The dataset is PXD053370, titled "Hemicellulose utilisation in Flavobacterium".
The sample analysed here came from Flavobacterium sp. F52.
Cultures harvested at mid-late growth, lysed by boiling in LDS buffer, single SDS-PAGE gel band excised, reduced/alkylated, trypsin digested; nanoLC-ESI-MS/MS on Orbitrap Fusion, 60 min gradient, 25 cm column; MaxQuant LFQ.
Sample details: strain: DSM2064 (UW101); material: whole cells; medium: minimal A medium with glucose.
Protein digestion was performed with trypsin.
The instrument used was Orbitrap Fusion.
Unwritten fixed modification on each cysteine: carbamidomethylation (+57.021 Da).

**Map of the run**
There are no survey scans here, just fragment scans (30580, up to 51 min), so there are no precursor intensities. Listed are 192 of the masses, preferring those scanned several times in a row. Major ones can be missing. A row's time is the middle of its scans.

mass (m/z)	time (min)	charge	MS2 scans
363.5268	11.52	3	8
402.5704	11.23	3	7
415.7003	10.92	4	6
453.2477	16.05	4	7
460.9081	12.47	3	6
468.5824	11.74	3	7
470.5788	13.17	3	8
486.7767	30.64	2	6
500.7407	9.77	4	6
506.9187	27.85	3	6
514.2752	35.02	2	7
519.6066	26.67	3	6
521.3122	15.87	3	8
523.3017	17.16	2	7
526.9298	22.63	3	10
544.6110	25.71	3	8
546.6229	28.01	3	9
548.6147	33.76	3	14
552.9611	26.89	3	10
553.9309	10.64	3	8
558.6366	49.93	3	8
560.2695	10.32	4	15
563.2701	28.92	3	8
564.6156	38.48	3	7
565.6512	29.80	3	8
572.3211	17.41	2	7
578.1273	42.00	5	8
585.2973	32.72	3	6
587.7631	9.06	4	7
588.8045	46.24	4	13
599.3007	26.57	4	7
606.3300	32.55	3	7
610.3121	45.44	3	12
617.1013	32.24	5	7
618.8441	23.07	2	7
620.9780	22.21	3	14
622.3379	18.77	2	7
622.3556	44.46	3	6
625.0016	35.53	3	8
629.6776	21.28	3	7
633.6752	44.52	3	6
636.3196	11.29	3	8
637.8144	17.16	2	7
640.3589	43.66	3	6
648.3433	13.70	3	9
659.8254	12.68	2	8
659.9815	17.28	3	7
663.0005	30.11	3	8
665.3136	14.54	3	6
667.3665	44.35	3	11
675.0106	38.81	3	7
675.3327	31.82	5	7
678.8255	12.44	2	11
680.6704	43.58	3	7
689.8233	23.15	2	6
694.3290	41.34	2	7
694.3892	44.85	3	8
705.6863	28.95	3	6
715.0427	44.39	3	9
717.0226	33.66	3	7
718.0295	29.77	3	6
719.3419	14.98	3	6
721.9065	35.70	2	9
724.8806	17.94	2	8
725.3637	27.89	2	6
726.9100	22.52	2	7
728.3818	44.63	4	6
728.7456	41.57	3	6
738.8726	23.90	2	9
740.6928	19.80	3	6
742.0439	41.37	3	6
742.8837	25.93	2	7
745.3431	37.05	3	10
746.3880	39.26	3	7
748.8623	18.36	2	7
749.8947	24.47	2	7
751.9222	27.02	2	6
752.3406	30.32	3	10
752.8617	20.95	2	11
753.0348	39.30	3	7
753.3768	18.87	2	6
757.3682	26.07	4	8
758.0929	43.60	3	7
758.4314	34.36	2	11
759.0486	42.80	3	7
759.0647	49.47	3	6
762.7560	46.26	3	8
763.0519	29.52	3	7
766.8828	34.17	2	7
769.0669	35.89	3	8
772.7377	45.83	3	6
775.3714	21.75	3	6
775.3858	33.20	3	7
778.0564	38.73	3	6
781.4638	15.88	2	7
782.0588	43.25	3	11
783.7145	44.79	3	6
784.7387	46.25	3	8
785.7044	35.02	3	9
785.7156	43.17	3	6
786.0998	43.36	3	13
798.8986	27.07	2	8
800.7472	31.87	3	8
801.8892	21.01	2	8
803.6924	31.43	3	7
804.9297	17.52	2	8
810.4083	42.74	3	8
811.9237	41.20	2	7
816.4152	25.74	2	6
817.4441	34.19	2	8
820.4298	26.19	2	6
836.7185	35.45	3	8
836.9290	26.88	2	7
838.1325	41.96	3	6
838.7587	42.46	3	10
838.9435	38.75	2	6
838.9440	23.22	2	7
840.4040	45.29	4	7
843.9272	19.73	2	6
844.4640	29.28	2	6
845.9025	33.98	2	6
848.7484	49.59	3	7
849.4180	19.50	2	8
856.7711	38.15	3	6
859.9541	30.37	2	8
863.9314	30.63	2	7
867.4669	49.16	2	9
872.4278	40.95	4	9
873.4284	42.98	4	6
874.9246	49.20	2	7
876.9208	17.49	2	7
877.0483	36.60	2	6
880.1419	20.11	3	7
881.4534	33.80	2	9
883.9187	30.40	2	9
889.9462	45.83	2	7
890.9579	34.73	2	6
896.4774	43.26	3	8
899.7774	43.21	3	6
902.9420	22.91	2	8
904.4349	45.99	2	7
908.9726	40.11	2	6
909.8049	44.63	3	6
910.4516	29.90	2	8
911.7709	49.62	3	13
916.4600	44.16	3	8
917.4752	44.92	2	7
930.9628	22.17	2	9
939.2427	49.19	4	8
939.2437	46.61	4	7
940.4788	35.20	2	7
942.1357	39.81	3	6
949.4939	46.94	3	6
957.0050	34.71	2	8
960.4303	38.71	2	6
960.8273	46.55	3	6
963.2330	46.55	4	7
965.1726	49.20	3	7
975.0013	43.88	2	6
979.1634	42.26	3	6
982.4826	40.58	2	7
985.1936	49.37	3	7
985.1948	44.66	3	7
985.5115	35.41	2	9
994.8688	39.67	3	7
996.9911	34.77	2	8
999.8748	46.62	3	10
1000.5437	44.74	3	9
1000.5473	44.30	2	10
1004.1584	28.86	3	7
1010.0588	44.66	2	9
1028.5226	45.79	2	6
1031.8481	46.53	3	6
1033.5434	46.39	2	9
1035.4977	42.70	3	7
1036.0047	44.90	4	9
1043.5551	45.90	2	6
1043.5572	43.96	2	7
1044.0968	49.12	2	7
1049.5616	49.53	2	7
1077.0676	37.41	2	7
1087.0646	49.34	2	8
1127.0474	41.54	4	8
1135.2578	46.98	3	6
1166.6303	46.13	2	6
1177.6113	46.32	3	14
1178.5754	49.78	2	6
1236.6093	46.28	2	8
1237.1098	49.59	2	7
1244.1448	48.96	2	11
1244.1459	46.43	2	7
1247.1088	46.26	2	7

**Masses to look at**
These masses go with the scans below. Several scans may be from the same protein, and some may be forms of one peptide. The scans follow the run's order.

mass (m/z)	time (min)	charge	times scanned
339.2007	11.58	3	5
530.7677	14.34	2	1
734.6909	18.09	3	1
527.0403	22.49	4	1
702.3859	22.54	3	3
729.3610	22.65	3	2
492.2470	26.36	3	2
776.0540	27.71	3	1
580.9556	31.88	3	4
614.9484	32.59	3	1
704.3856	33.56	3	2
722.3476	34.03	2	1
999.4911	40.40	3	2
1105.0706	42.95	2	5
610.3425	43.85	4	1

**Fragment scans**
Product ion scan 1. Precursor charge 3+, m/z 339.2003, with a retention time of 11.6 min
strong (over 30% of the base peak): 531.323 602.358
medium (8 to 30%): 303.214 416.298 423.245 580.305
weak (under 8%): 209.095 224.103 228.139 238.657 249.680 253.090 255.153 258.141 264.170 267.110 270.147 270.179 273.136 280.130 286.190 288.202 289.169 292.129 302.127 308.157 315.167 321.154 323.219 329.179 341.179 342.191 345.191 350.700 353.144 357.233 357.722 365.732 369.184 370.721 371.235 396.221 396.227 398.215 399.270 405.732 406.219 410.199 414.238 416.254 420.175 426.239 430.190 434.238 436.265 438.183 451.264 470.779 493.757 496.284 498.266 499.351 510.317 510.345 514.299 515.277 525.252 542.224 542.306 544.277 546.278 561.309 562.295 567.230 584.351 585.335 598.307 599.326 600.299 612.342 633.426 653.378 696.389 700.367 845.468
Leading candidate: GIDKADIKR
Probability: 99%
What each peak is:
258.141 → a3
286.190 → y2-NH3
303.214 → y2
315.167 → internal-DKA
365.732 → y6²⁺
396.227 → b4-H2O
399.270 → y3-NH3
414.238 → b4
416.298 → y3
423.245 → y7²⁺
430.190 → internal-DKAD
470.779 → y8-H2O²⁺
514.299 → y4-NH3
531.323 → y4
584.351 → y5-H2O
585.335 → y5-NH3
600.299 → b6
602.358 → y5

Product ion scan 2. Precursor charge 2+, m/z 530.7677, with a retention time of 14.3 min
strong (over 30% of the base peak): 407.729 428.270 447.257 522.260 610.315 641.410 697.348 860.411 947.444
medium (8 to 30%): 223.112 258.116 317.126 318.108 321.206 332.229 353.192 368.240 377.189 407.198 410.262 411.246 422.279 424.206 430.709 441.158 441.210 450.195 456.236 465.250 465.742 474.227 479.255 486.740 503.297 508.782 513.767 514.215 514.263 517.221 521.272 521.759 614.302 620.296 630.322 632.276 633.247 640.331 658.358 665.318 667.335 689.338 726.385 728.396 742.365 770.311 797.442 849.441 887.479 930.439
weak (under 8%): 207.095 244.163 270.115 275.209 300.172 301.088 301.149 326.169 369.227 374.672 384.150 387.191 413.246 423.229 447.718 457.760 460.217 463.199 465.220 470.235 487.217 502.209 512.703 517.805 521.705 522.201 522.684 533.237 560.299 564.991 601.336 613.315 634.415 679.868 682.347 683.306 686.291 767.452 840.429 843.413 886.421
Leading candidate: LSYSYDGKK
Probability: 99%
What each peak is:
275.209 → y2
301.149 → internal-DGK
332.229 → y3
430.709 → y7²⁺
447.257 → y4
465.220 → y8-H2O²⁺
474.227 → y8²⁺
521.759 → precursor-H2O²⁺
522.260 → precursor-NH3²⁺
610.315 → y5
697.348 → y6
860.411 → y7
947.444 → y8

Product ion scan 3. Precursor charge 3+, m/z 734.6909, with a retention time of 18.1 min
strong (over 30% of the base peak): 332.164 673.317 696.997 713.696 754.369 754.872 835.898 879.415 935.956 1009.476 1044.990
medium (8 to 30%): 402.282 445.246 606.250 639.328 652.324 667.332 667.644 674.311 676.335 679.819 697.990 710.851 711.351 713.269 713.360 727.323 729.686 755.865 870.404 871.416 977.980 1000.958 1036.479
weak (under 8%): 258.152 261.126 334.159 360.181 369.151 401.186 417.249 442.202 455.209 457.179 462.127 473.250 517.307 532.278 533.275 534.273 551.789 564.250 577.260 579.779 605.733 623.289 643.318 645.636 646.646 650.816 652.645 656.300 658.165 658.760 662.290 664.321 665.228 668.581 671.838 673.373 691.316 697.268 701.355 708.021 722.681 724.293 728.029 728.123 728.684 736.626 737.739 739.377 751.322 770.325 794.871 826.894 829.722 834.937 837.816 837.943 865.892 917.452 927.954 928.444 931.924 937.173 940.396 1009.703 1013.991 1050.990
Leading candidate: IAM[+15.9949]LSYSSGSSGKGDEVDKVR
Probability: 99%
What each peak is:
261.126 → internal-M[+15.9949]L
332.164 → b3
402.282 → y3
417.249 → a4
445.246 → b4
517.307 → y4
532.278 → b5
551.789 → y10²⁺
667.332 → y13²⁺
673.317 → y19³⁺
696.997 → y20³⁺
710.851 → y14²⁺
711.351 → y14²⁺ iso1
713.360 → precursor-CH4SO³⁺
713.696 → precursor-CH4SO³⁺ iso1
728.684 → precursor-H2O³⁺
754.369 → y15²⁺
754.872 → y15²⁺ iso1
826.894 → y16-H2O²⁺
835.898 → y16²⁺
870.404 → y17-H2O²⁺
879.415 → y17²⁺
935.956 → y18²⁺
1000.958 → y19-NH3²⁺
1009.476 → y19²⁺
1036.479 → y20-NH3²⁺
1044.990 → y20²⁺

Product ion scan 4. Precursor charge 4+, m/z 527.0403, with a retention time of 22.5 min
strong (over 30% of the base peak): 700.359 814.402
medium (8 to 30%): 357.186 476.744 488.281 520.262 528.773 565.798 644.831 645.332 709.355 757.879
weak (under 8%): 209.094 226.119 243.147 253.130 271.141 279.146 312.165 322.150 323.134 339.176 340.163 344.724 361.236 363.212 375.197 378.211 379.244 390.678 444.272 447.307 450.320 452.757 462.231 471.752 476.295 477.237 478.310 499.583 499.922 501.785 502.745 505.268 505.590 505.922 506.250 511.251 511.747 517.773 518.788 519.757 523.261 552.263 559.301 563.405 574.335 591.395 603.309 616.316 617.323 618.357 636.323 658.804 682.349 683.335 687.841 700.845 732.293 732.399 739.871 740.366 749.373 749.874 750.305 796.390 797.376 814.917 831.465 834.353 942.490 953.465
Leading candidate: KHIVLPEGNDDRIITAASR
Probability: 99%
What each peak is:
344.724 → b6²⁺
361.236 → b3-H2O
379.244 → b3
444.272 → y8²⁺
450.320 → a4
478.310 → b4
501.785 → y9²⁺
505.268 → y5
505.590 → y14³⁺
505.922 → y14³⁺ iso1
559.301 → y10²⁺
591.395 → b5
616.316 → y11²⁺
618.357 → y6
636.323 → y12-NH3²⁺
644.831 → y12²⁺
645.332 → y12²⁺ iso1
700.359 → y13-H2O²⁺
700.845 → y13-NH3²⁺
709.355 → y13²⁺
749.373 → y14-NH3²⁺
749.874 → y14-NH3²⁺ iso1
757.879 → y14²⁺

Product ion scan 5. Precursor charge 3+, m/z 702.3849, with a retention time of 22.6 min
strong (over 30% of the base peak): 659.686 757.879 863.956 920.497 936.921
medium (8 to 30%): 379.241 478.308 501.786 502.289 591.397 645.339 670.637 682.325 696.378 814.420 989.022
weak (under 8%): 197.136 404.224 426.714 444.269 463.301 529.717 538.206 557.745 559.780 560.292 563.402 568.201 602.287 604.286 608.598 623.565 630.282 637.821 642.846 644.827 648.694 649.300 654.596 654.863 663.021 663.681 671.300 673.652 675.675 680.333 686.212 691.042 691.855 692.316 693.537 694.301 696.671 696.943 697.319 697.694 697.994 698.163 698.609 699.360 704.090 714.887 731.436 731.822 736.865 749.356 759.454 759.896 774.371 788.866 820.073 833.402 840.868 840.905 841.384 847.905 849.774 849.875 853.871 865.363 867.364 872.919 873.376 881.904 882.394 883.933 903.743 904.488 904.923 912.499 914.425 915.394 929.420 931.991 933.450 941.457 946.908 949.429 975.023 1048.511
The same neutral mass as scan 4, at another charge and at about the same time. Shared peaks include scan 4's b3, b4, b5, y8²⁺, y9²⁺, y12²⁺ and y14²⁺.
Leading candidate: KHIVLPEGNDDRIITAASR
Probability: 99%
What each peak is:
379.241 → b3
404.224 → y4
444.269 → y8²⁺
463.301 → internal-HIVL
478.308 → b4
501.786 → y9²⁺
563.402 → a5
591.397 → b5
644.827 → y12²⁺
659.686 → y18³⁺
696.378 → precursor-H2O³⁺
731.436 → y7
749.356 → y14-NH3²⁺
757.879 → y14²⁺
814.420 → y15²⁺
863.956 → y16²⁺
920.497 → y17²⁺
989.022 → y18²⁺

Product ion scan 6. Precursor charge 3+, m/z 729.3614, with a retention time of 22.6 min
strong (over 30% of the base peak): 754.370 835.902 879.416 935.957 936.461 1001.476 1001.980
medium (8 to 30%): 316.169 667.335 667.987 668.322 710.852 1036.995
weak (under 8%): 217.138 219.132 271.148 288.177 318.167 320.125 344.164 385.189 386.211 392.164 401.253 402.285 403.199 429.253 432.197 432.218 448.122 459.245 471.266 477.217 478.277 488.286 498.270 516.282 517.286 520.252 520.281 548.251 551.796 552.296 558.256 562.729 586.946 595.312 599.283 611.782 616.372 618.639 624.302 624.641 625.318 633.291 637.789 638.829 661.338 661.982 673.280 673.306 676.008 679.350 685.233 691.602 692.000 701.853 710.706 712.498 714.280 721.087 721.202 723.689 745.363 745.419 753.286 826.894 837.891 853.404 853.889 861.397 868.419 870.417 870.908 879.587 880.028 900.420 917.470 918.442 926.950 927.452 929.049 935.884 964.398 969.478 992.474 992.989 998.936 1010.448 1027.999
Relative to scan 3, this peptide measures about 15.99 Da lighter. Recurring here: scan 3's y3, y10²⁺, y13²⁺, y14²⁺, y15²⁺, y16²⁺, y17²⁺ and y18²⁺. Shifted by that mass, divided by the ion's charge: scan 3's b3 to 316.169, b4 to 429.253, b5 to 516.282, y19²⁺ to 1001.476, y19³⁺ to 667.987.
Leading candidate: IAMLSYSSGSSGKGDEVDKVR
Probability: 99%
What each peak is:
288.177 → a3
316.169 → b3
402.285 → y3
403.199 → internal-AMLS
429.253 → b4
459.245 → y8²⁺
488.286 → a5
498.270 → b5-H2O
516.282 → b5
551.796 → y10²⁺
552.296 → y10²⁺ iso1
595.312 → y11²⁺
616.372 → y5
638.829 → y12²⁺
661.338 → b6-H2O
667.335 → y13²⁺
667.987 → y19³⁺
668.322 → y19³⁺ iso1
679.350 → b6
701.853 → y14-H2O²⁺
710.852 → y14²⁺
723.689 → precursor-NH3³⁺
745.363 → y15-H2O²⁺
745.419 → y6
754.370 → y15²⁺
835.902 → y16²⁺
853.404 → b8
870.417 → y17-H2O²⁺
870.908 → y17-NH3²⁺
879.416 → y17²⁺
917.470 → y8
926.950 → y18-H2O²⁺
927.452 → y18-NH3²⁺
935.957 → y18²⁺
936.461 → y18²⁺ iso1
992.474 → y19-H2O²⁺
1001.476 → y19²⁺
1001.980 → y19²⁺ iso1
1027.999 → y20-H2O²⁺
1036.995 → y20²⁺

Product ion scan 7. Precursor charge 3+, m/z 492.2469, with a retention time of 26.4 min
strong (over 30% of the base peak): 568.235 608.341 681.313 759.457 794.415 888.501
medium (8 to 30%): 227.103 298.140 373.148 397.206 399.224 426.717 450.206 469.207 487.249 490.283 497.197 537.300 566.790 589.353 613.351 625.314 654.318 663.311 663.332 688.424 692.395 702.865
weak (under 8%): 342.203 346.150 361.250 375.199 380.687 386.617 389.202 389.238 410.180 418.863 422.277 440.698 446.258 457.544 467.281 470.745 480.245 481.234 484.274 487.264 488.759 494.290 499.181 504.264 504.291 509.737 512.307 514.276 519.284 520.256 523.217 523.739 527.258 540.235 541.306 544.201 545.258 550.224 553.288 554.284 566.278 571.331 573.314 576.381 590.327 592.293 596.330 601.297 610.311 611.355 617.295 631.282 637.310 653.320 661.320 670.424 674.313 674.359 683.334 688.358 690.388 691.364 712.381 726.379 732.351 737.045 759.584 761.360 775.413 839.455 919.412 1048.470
Leading candidate: HTEEALWADFKK
Probability: 99%
What each peak is:
373.148 → internal-WAD
389.202 → y6-NH3²⁺
422.277 → y3
497.197 → b4
519.284 → y4-H2O
537.300 → y4
550.224 → b5-H2O
568.235 → b5
590.327 → y5-H2O
608.341 → y5
610.311 → y10-NH3²⁺
653.320 → a6
663.311 → b6-H2O
681.313 → b6
794.415 → y6

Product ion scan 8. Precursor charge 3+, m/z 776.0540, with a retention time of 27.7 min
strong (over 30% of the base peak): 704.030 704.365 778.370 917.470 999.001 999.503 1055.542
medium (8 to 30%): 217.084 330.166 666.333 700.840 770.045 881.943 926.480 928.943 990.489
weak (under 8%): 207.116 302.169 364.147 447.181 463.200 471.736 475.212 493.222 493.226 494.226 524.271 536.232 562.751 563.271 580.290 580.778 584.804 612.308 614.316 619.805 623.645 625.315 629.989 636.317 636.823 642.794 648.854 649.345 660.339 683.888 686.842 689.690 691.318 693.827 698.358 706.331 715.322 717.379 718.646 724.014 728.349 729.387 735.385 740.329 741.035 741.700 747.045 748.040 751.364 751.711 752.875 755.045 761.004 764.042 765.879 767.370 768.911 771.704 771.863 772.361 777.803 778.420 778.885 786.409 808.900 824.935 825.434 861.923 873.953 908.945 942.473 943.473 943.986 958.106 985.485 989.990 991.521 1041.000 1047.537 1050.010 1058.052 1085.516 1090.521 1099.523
Leading candidate: SEIYANNTHKIETSITTFEK
Probability: 99%
What each peak is:
217.084 → b2
302.169 → a3
330.166 → b3
475.212 → b4-H2O
493.226 → b4
524.271 → y4
584.804 → y10²⁺
625.315 → y5
636.317 → b11²⁺
636.823 → b11²⁺ iso1
648.854 → y11²⁺
666.333 → y17³⁺
700.840 → b12²⁺
704.030 → y18³⁺
704.365 → y18³⁺ iso1
717.379 → y12²⁺
747.045 → y19³⁺
751.364 → b13²⁺
770.045 → precursor-H2O³⁺
824.935 → y14²⁺
825.434 → y7
881.943 → y15²⁺
908.945 → y16-NH3²⁺
917.470 → y16²⁺
926.480 → y8
943.473 → b17-H2O²⁺
989.990 → y17-H2O²⁺
990.489 → y17-NH3²⁺
999.001 → y17²⁺
999.503 → y17²⁺ iso1
1055.542 → y9
1090.521 → b19²⁺

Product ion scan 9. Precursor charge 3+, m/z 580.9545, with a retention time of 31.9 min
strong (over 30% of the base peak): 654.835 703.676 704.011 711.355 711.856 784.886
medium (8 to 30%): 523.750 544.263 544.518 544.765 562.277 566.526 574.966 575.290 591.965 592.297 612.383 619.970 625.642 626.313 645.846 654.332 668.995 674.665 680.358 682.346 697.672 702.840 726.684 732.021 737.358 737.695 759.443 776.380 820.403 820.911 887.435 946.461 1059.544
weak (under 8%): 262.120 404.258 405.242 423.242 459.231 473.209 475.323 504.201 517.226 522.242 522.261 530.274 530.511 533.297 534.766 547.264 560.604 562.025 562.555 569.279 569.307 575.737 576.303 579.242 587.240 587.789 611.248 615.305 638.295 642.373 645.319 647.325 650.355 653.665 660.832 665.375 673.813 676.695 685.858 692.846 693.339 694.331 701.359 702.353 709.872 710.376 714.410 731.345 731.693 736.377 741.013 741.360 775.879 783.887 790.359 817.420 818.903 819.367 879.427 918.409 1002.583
Leading candidate: TAFNFTLEHFEKEK
Probability: 99%
What each peak is:
522.242 → b9-H2O²⁺
530.274 → y8²⁺
533.297 → y4
645.319 → y10-H2O²⁺
654.332 → y10²⁺
654.835 → y10²⁺ iso1
680.358 → y5
702.353 → y11-H2O²⁺
702.840 → y11-NH3²⁺
711.355 → y11²⁺
711.856 → y11²⁺ iso1
775.879 → y12-H2O²⁺
776.380 → y12-NH3²⁺
784.886 → y12²⁺
817.420 → y6
820.403 → y13²⁺
820.911 → y13²⁺ iso1
946.461 → y7
1059.544 → y8

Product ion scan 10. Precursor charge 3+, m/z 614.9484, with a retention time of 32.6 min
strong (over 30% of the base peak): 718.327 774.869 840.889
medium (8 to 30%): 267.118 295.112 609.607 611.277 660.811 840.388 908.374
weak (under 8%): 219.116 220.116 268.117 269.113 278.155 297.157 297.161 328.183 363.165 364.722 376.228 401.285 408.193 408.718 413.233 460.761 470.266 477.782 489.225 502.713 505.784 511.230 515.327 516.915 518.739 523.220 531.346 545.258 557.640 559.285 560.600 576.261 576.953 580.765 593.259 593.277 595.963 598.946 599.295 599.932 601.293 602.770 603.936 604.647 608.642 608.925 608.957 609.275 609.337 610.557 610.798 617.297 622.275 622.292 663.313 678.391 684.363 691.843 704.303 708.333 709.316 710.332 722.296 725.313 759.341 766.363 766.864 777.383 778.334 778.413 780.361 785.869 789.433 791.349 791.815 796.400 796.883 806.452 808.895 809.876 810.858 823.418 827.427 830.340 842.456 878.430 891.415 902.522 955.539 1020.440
Leading candidate: YMIDVANKWEEGEMK
Probability: 99%
What each peak is:
267.118 → a2
278.155 → y2
295.112 → b2
328.183 → internal-IDV
408.193 → b3
516.915 → y13³⁺
518.739 → y8²⁺
523.220 → b4
593.259 → y5
602.770 → y10-NH3²⁺
608.957 → precursor-H2O³⁺
609.275 → precursor-NH3³⁺
611.277 → y10²⁺
622.292 → b5
660.811 → y11²⁺
704.303 → y6-H2O
709.316 → y12-H2O²⁺
718.327 → y12²⁺
722.296 → y6
766.363 → y13-NH3²⁺
766.864 → y13-NH3²⁺ iso1
774.869 → y13²⁺
840.388 → y14²⁺
840.889 → y14²⁺ iso1
908.374 → y7

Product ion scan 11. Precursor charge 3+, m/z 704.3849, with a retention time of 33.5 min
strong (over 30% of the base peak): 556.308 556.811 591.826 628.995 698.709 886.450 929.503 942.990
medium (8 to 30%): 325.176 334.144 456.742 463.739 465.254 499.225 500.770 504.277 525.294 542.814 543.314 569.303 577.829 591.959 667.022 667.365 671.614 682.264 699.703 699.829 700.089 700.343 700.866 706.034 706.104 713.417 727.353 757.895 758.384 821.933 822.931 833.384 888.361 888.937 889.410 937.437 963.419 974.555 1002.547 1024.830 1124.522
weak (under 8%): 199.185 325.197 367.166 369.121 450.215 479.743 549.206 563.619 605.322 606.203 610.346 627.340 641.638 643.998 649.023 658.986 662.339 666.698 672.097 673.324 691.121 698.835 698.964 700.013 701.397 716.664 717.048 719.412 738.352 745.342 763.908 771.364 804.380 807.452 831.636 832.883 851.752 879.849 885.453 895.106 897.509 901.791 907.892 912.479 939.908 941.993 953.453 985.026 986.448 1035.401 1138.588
Leading candidate: LILEKDYVHAPNLTELSR
Probability: 99%
What each peak is:
456.742 → y8-NH3²⁺
465.254 → y8²⁺
500.770 → y9²⁺
504.277 → y4
556.308 → b9²⁺
569.303 → y10²⁺
591.826 → b10²⁺
605.322 → y5
628.995 → y16³⁺
698.709 → precursor-NH3³⁺
821.933 → y14²⁺
886.450 → y15²⁺
912.479 → y8-NH3
929.503 → y8
942.990 → y16²⁺
974.555 → b8

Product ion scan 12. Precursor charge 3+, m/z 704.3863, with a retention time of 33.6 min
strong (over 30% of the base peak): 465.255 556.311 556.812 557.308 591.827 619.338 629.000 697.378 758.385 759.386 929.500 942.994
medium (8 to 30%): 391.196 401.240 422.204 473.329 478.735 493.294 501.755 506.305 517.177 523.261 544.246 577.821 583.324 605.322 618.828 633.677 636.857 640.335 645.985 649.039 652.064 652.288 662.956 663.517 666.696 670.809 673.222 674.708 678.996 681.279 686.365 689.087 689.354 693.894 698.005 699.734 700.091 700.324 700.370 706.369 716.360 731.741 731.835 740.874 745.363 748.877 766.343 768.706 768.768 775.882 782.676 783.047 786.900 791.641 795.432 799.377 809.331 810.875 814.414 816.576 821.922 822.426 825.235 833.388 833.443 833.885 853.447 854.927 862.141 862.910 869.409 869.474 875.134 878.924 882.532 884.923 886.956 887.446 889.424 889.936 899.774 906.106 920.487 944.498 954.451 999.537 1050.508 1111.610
The same precursor as scan 11 and at about the same time. The peaks in common include scan 11's b9²⁺, b10²⁺, y5, y8, y8²⁺, y14²⁺, y16²⁺ and y16³⁺.
Leading candidate: LILEKDYVHAPNLTELSR
Probability: 99%
What each peak is:
465.255 → y8²⁺
556.311 → b9²⁺
556.812 → b9²⁺ iso1
557.308 → b9²⁺ iso2
583.324 → b10-NH3²⁺
591.827 → b10²⁺
605.322 → y5
618.828 → y11²⁺
629.000 → y16³⁺
697.378 → b12²⁺
700.370 → y12²⁺
748.877 → y13-H2O²⁺
795.432 → b14-H2O²⁺
821.922 → y14²⁺
929.500 → y8
942.994 → y16²⁺
999.537 → y17²⁺
1111.610 → b9

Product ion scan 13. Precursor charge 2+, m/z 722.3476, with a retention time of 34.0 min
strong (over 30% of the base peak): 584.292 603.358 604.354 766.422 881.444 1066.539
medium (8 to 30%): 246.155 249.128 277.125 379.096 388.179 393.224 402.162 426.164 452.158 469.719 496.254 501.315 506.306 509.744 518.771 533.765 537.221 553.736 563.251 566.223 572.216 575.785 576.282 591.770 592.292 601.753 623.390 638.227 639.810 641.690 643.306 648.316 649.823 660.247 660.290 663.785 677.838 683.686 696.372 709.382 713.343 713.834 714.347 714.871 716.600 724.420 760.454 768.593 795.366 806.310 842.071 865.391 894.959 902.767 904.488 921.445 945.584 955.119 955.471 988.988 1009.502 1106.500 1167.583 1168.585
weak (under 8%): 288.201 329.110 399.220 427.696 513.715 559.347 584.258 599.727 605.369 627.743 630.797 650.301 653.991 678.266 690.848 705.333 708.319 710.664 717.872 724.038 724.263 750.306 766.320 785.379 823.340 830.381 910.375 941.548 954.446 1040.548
Leading candidate: FETGQDYPIFAR
Probability: 99%
What each peak is:
246.155 → y2
249.128 → a2
393.224 → y3
402.162 → internal-TGQD
496.254 → y8-H2O²⁺
506.306 → y4
533.765 → y9²⁺
563.251 → b5
575.785 → y10-NH3²⁺
584.292 → y10²⁺
603.358 → y5
639.810 → y11-H2O²⁺
678.266 → b6
713.343 → precursor-H2O²⁺
713.834 → precursor-NH3²⁺
766.422 → y6
823.340 → b7-H2O
881.444 → y7
1009.502 → y8
1066.539 → y9
1167.583 → y10
1168.585 → y10 iso1

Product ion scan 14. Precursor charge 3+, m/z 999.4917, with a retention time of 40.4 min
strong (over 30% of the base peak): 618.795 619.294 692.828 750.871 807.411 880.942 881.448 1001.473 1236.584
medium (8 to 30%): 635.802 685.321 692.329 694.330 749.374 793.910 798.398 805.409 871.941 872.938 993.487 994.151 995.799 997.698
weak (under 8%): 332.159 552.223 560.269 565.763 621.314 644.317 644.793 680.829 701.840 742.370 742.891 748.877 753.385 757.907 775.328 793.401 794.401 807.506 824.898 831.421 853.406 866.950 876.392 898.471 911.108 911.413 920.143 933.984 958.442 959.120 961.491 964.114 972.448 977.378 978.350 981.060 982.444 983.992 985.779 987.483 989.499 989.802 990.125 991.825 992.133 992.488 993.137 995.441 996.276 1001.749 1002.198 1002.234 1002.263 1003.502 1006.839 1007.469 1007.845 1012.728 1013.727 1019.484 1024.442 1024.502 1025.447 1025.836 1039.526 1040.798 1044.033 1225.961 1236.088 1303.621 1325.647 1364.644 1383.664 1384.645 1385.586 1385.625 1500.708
Leading candidate: SKMPDSEVAGQASVLIFPDLNTGNNTYK
Probability: 90%
What each peak is:
565.763 → b11²⁺
618.795 → y11²⁺
619.294 → y11²⁺ iso1
644.793 → b13²⁺
685.321 → b14-H2O²⁺
692.329 → y12²⁺
692.828 → y12²⁺ iso1
694.330 → b14²⁺
748.877 → y13²⁺
750.871 → b15²⁺
775.328 → b7
798.398 → b16-H2O²⁺
805.409 → y14²⁺
807.411 → b16²⁺
871.941 → b17-H2O²⁺
880.942 → b17²⁺
881.448 → b17²⁺ iso1
898.471 → y16²⁺
911.413 → y8
933.984 → y17²⁺
989.499 → y18-NH3²⁺
993.487 → precursor-H2O³⁺
1007.469 → y9-NH3
1024.502 → y9
1236.584 → y11
1325.647 → y25²⁺
1383.664 → y12

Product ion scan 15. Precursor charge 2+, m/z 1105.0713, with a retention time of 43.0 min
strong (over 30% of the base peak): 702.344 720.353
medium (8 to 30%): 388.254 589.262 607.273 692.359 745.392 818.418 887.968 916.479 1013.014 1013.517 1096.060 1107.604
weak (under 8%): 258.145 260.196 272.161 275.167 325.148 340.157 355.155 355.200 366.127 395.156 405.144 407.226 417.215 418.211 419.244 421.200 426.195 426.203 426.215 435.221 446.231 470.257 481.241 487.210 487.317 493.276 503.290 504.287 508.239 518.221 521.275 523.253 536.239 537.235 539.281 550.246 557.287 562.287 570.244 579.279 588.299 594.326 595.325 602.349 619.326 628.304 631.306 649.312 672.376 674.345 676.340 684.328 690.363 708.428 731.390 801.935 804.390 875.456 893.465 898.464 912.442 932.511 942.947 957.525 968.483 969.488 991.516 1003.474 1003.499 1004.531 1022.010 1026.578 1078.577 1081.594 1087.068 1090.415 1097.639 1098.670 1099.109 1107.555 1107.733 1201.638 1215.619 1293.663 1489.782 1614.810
Leading candidate: not identified
Seems to contain ions of: LASYNGIPVSQFLSEDVLQK [z=2] - b3 272.161, y3 388.254, b4 435.221, y5 602.349, y6 731.390, y9 1078.577, y11 1293.663, y13 1489.782

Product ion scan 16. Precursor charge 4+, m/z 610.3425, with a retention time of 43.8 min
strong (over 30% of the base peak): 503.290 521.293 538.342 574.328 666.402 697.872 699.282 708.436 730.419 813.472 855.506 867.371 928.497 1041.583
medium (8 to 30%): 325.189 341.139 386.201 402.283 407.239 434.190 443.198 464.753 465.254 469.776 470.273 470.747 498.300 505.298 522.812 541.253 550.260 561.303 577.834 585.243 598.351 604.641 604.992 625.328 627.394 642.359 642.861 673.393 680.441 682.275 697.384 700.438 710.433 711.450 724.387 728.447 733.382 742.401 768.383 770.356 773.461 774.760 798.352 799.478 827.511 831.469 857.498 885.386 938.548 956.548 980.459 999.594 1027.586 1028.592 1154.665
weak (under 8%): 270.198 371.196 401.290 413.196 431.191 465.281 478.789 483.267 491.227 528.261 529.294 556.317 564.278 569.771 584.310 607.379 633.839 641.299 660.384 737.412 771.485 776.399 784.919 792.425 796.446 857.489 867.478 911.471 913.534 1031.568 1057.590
Leading candidate: VEIRPLFTAQEIIDFQHLIR
Probability: 99%
What each peak is:
325.189 → y5-NH3²⁺
401.290 → y3
407.239 → y6²⁺
464.753 → y7²⁺
465.254 → y7²⁺ iso1
469.776 → b8-H2O²⁺
470.273 → b8-NH3²⁺
478.789 → b8²⁺
498.300 → b4
505.298 → b9-H2O²⁺
521.293 → y8²⁺
538.342 → y4
577.834 → y9²⁺
633.839 → b11-H2O²⁺
642.359 → y10²⁺
642.861 → b11²⁺
666.402 → y5
680.441 → a6
697.384 → y11-H2O²⁺
697.872 → y11-NH3²⁺
708.436 → b6
733.382 → y12-NH3²⁺
737.412 → y18³⁺
792.425 → y13²⁺
796.446 → y6-NH3
813.472 → y6
827.511 → a7
855.506 → b7
911.471 → y7-NH3
928.497 → y7
938.548 → b8-H2O
956.548 → b8
999.594 → a9
1027.586 → b9
1041.583 → y8
1154.665 → y9
Likely interfering peptide: HNFGENVSLTGVAGGTIR [z=3] - y5 503.290, y6 574.328, b5 585.243, y7 673.393, b6 699.282, y8 730.419, b7 798.352, y9 831.469, b8 885.386

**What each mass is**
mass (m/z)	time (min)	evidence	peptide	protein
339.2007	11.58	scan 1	GIDKADIKR	-
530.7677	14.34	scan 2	LSYSYDGKK	-
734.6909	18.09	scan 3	IAM[+15.9949]LSYSSGSSGKGDEVDKVR	Phosphate acetyltransferase (A0A444VTY6)
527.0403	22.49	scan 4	KHIVLPEGNDDRIITAASR	Phosphate acetyltransferase (A0A444VTY6)
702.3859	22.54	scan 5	KHIVLPEGNDDRIITAASR	Phosphate acetyltransferase (A0A444VTY6)
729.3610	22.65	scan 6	IAMLSYSSGSSGKGDEVDKVR	Phosphate acetyltransferase (A0A444VTY6)
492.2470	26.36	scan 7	HTEEALWADFKK	-
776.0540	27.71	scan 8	SEIYANNTHKIETSITTFEK	-
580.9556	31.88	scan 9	TAFNFTLEHFEKEK	-
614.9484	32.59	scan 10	YMIDVANKWEEGEMK	-
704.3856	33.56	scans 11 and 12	LILEKDYVHAPNLTELSR	-
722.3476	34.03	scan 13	FETGQDYPIFAR	Proline-specific endopeptidase (A0A444VUJ5)
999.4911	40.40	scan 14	SKMPDSEVAGQASVLIFPDLNTGNNTYK	Phosphate acetyltransferase (A0A444VTY6)
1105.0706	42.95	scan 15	unassigned	-
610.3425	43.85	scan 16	VEIRPLFTAQEIIDFQHLIR	-

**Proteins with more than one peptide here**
- Scans 3, 4, 5, 6 and 14: 3 peptides of Phosphate acetyltransferase (NU08_3896, A0A444VTY6, Flavobacterium anhuiense). These scans cover residues 386-404, 570-590 and 622-649 of its 697 residues.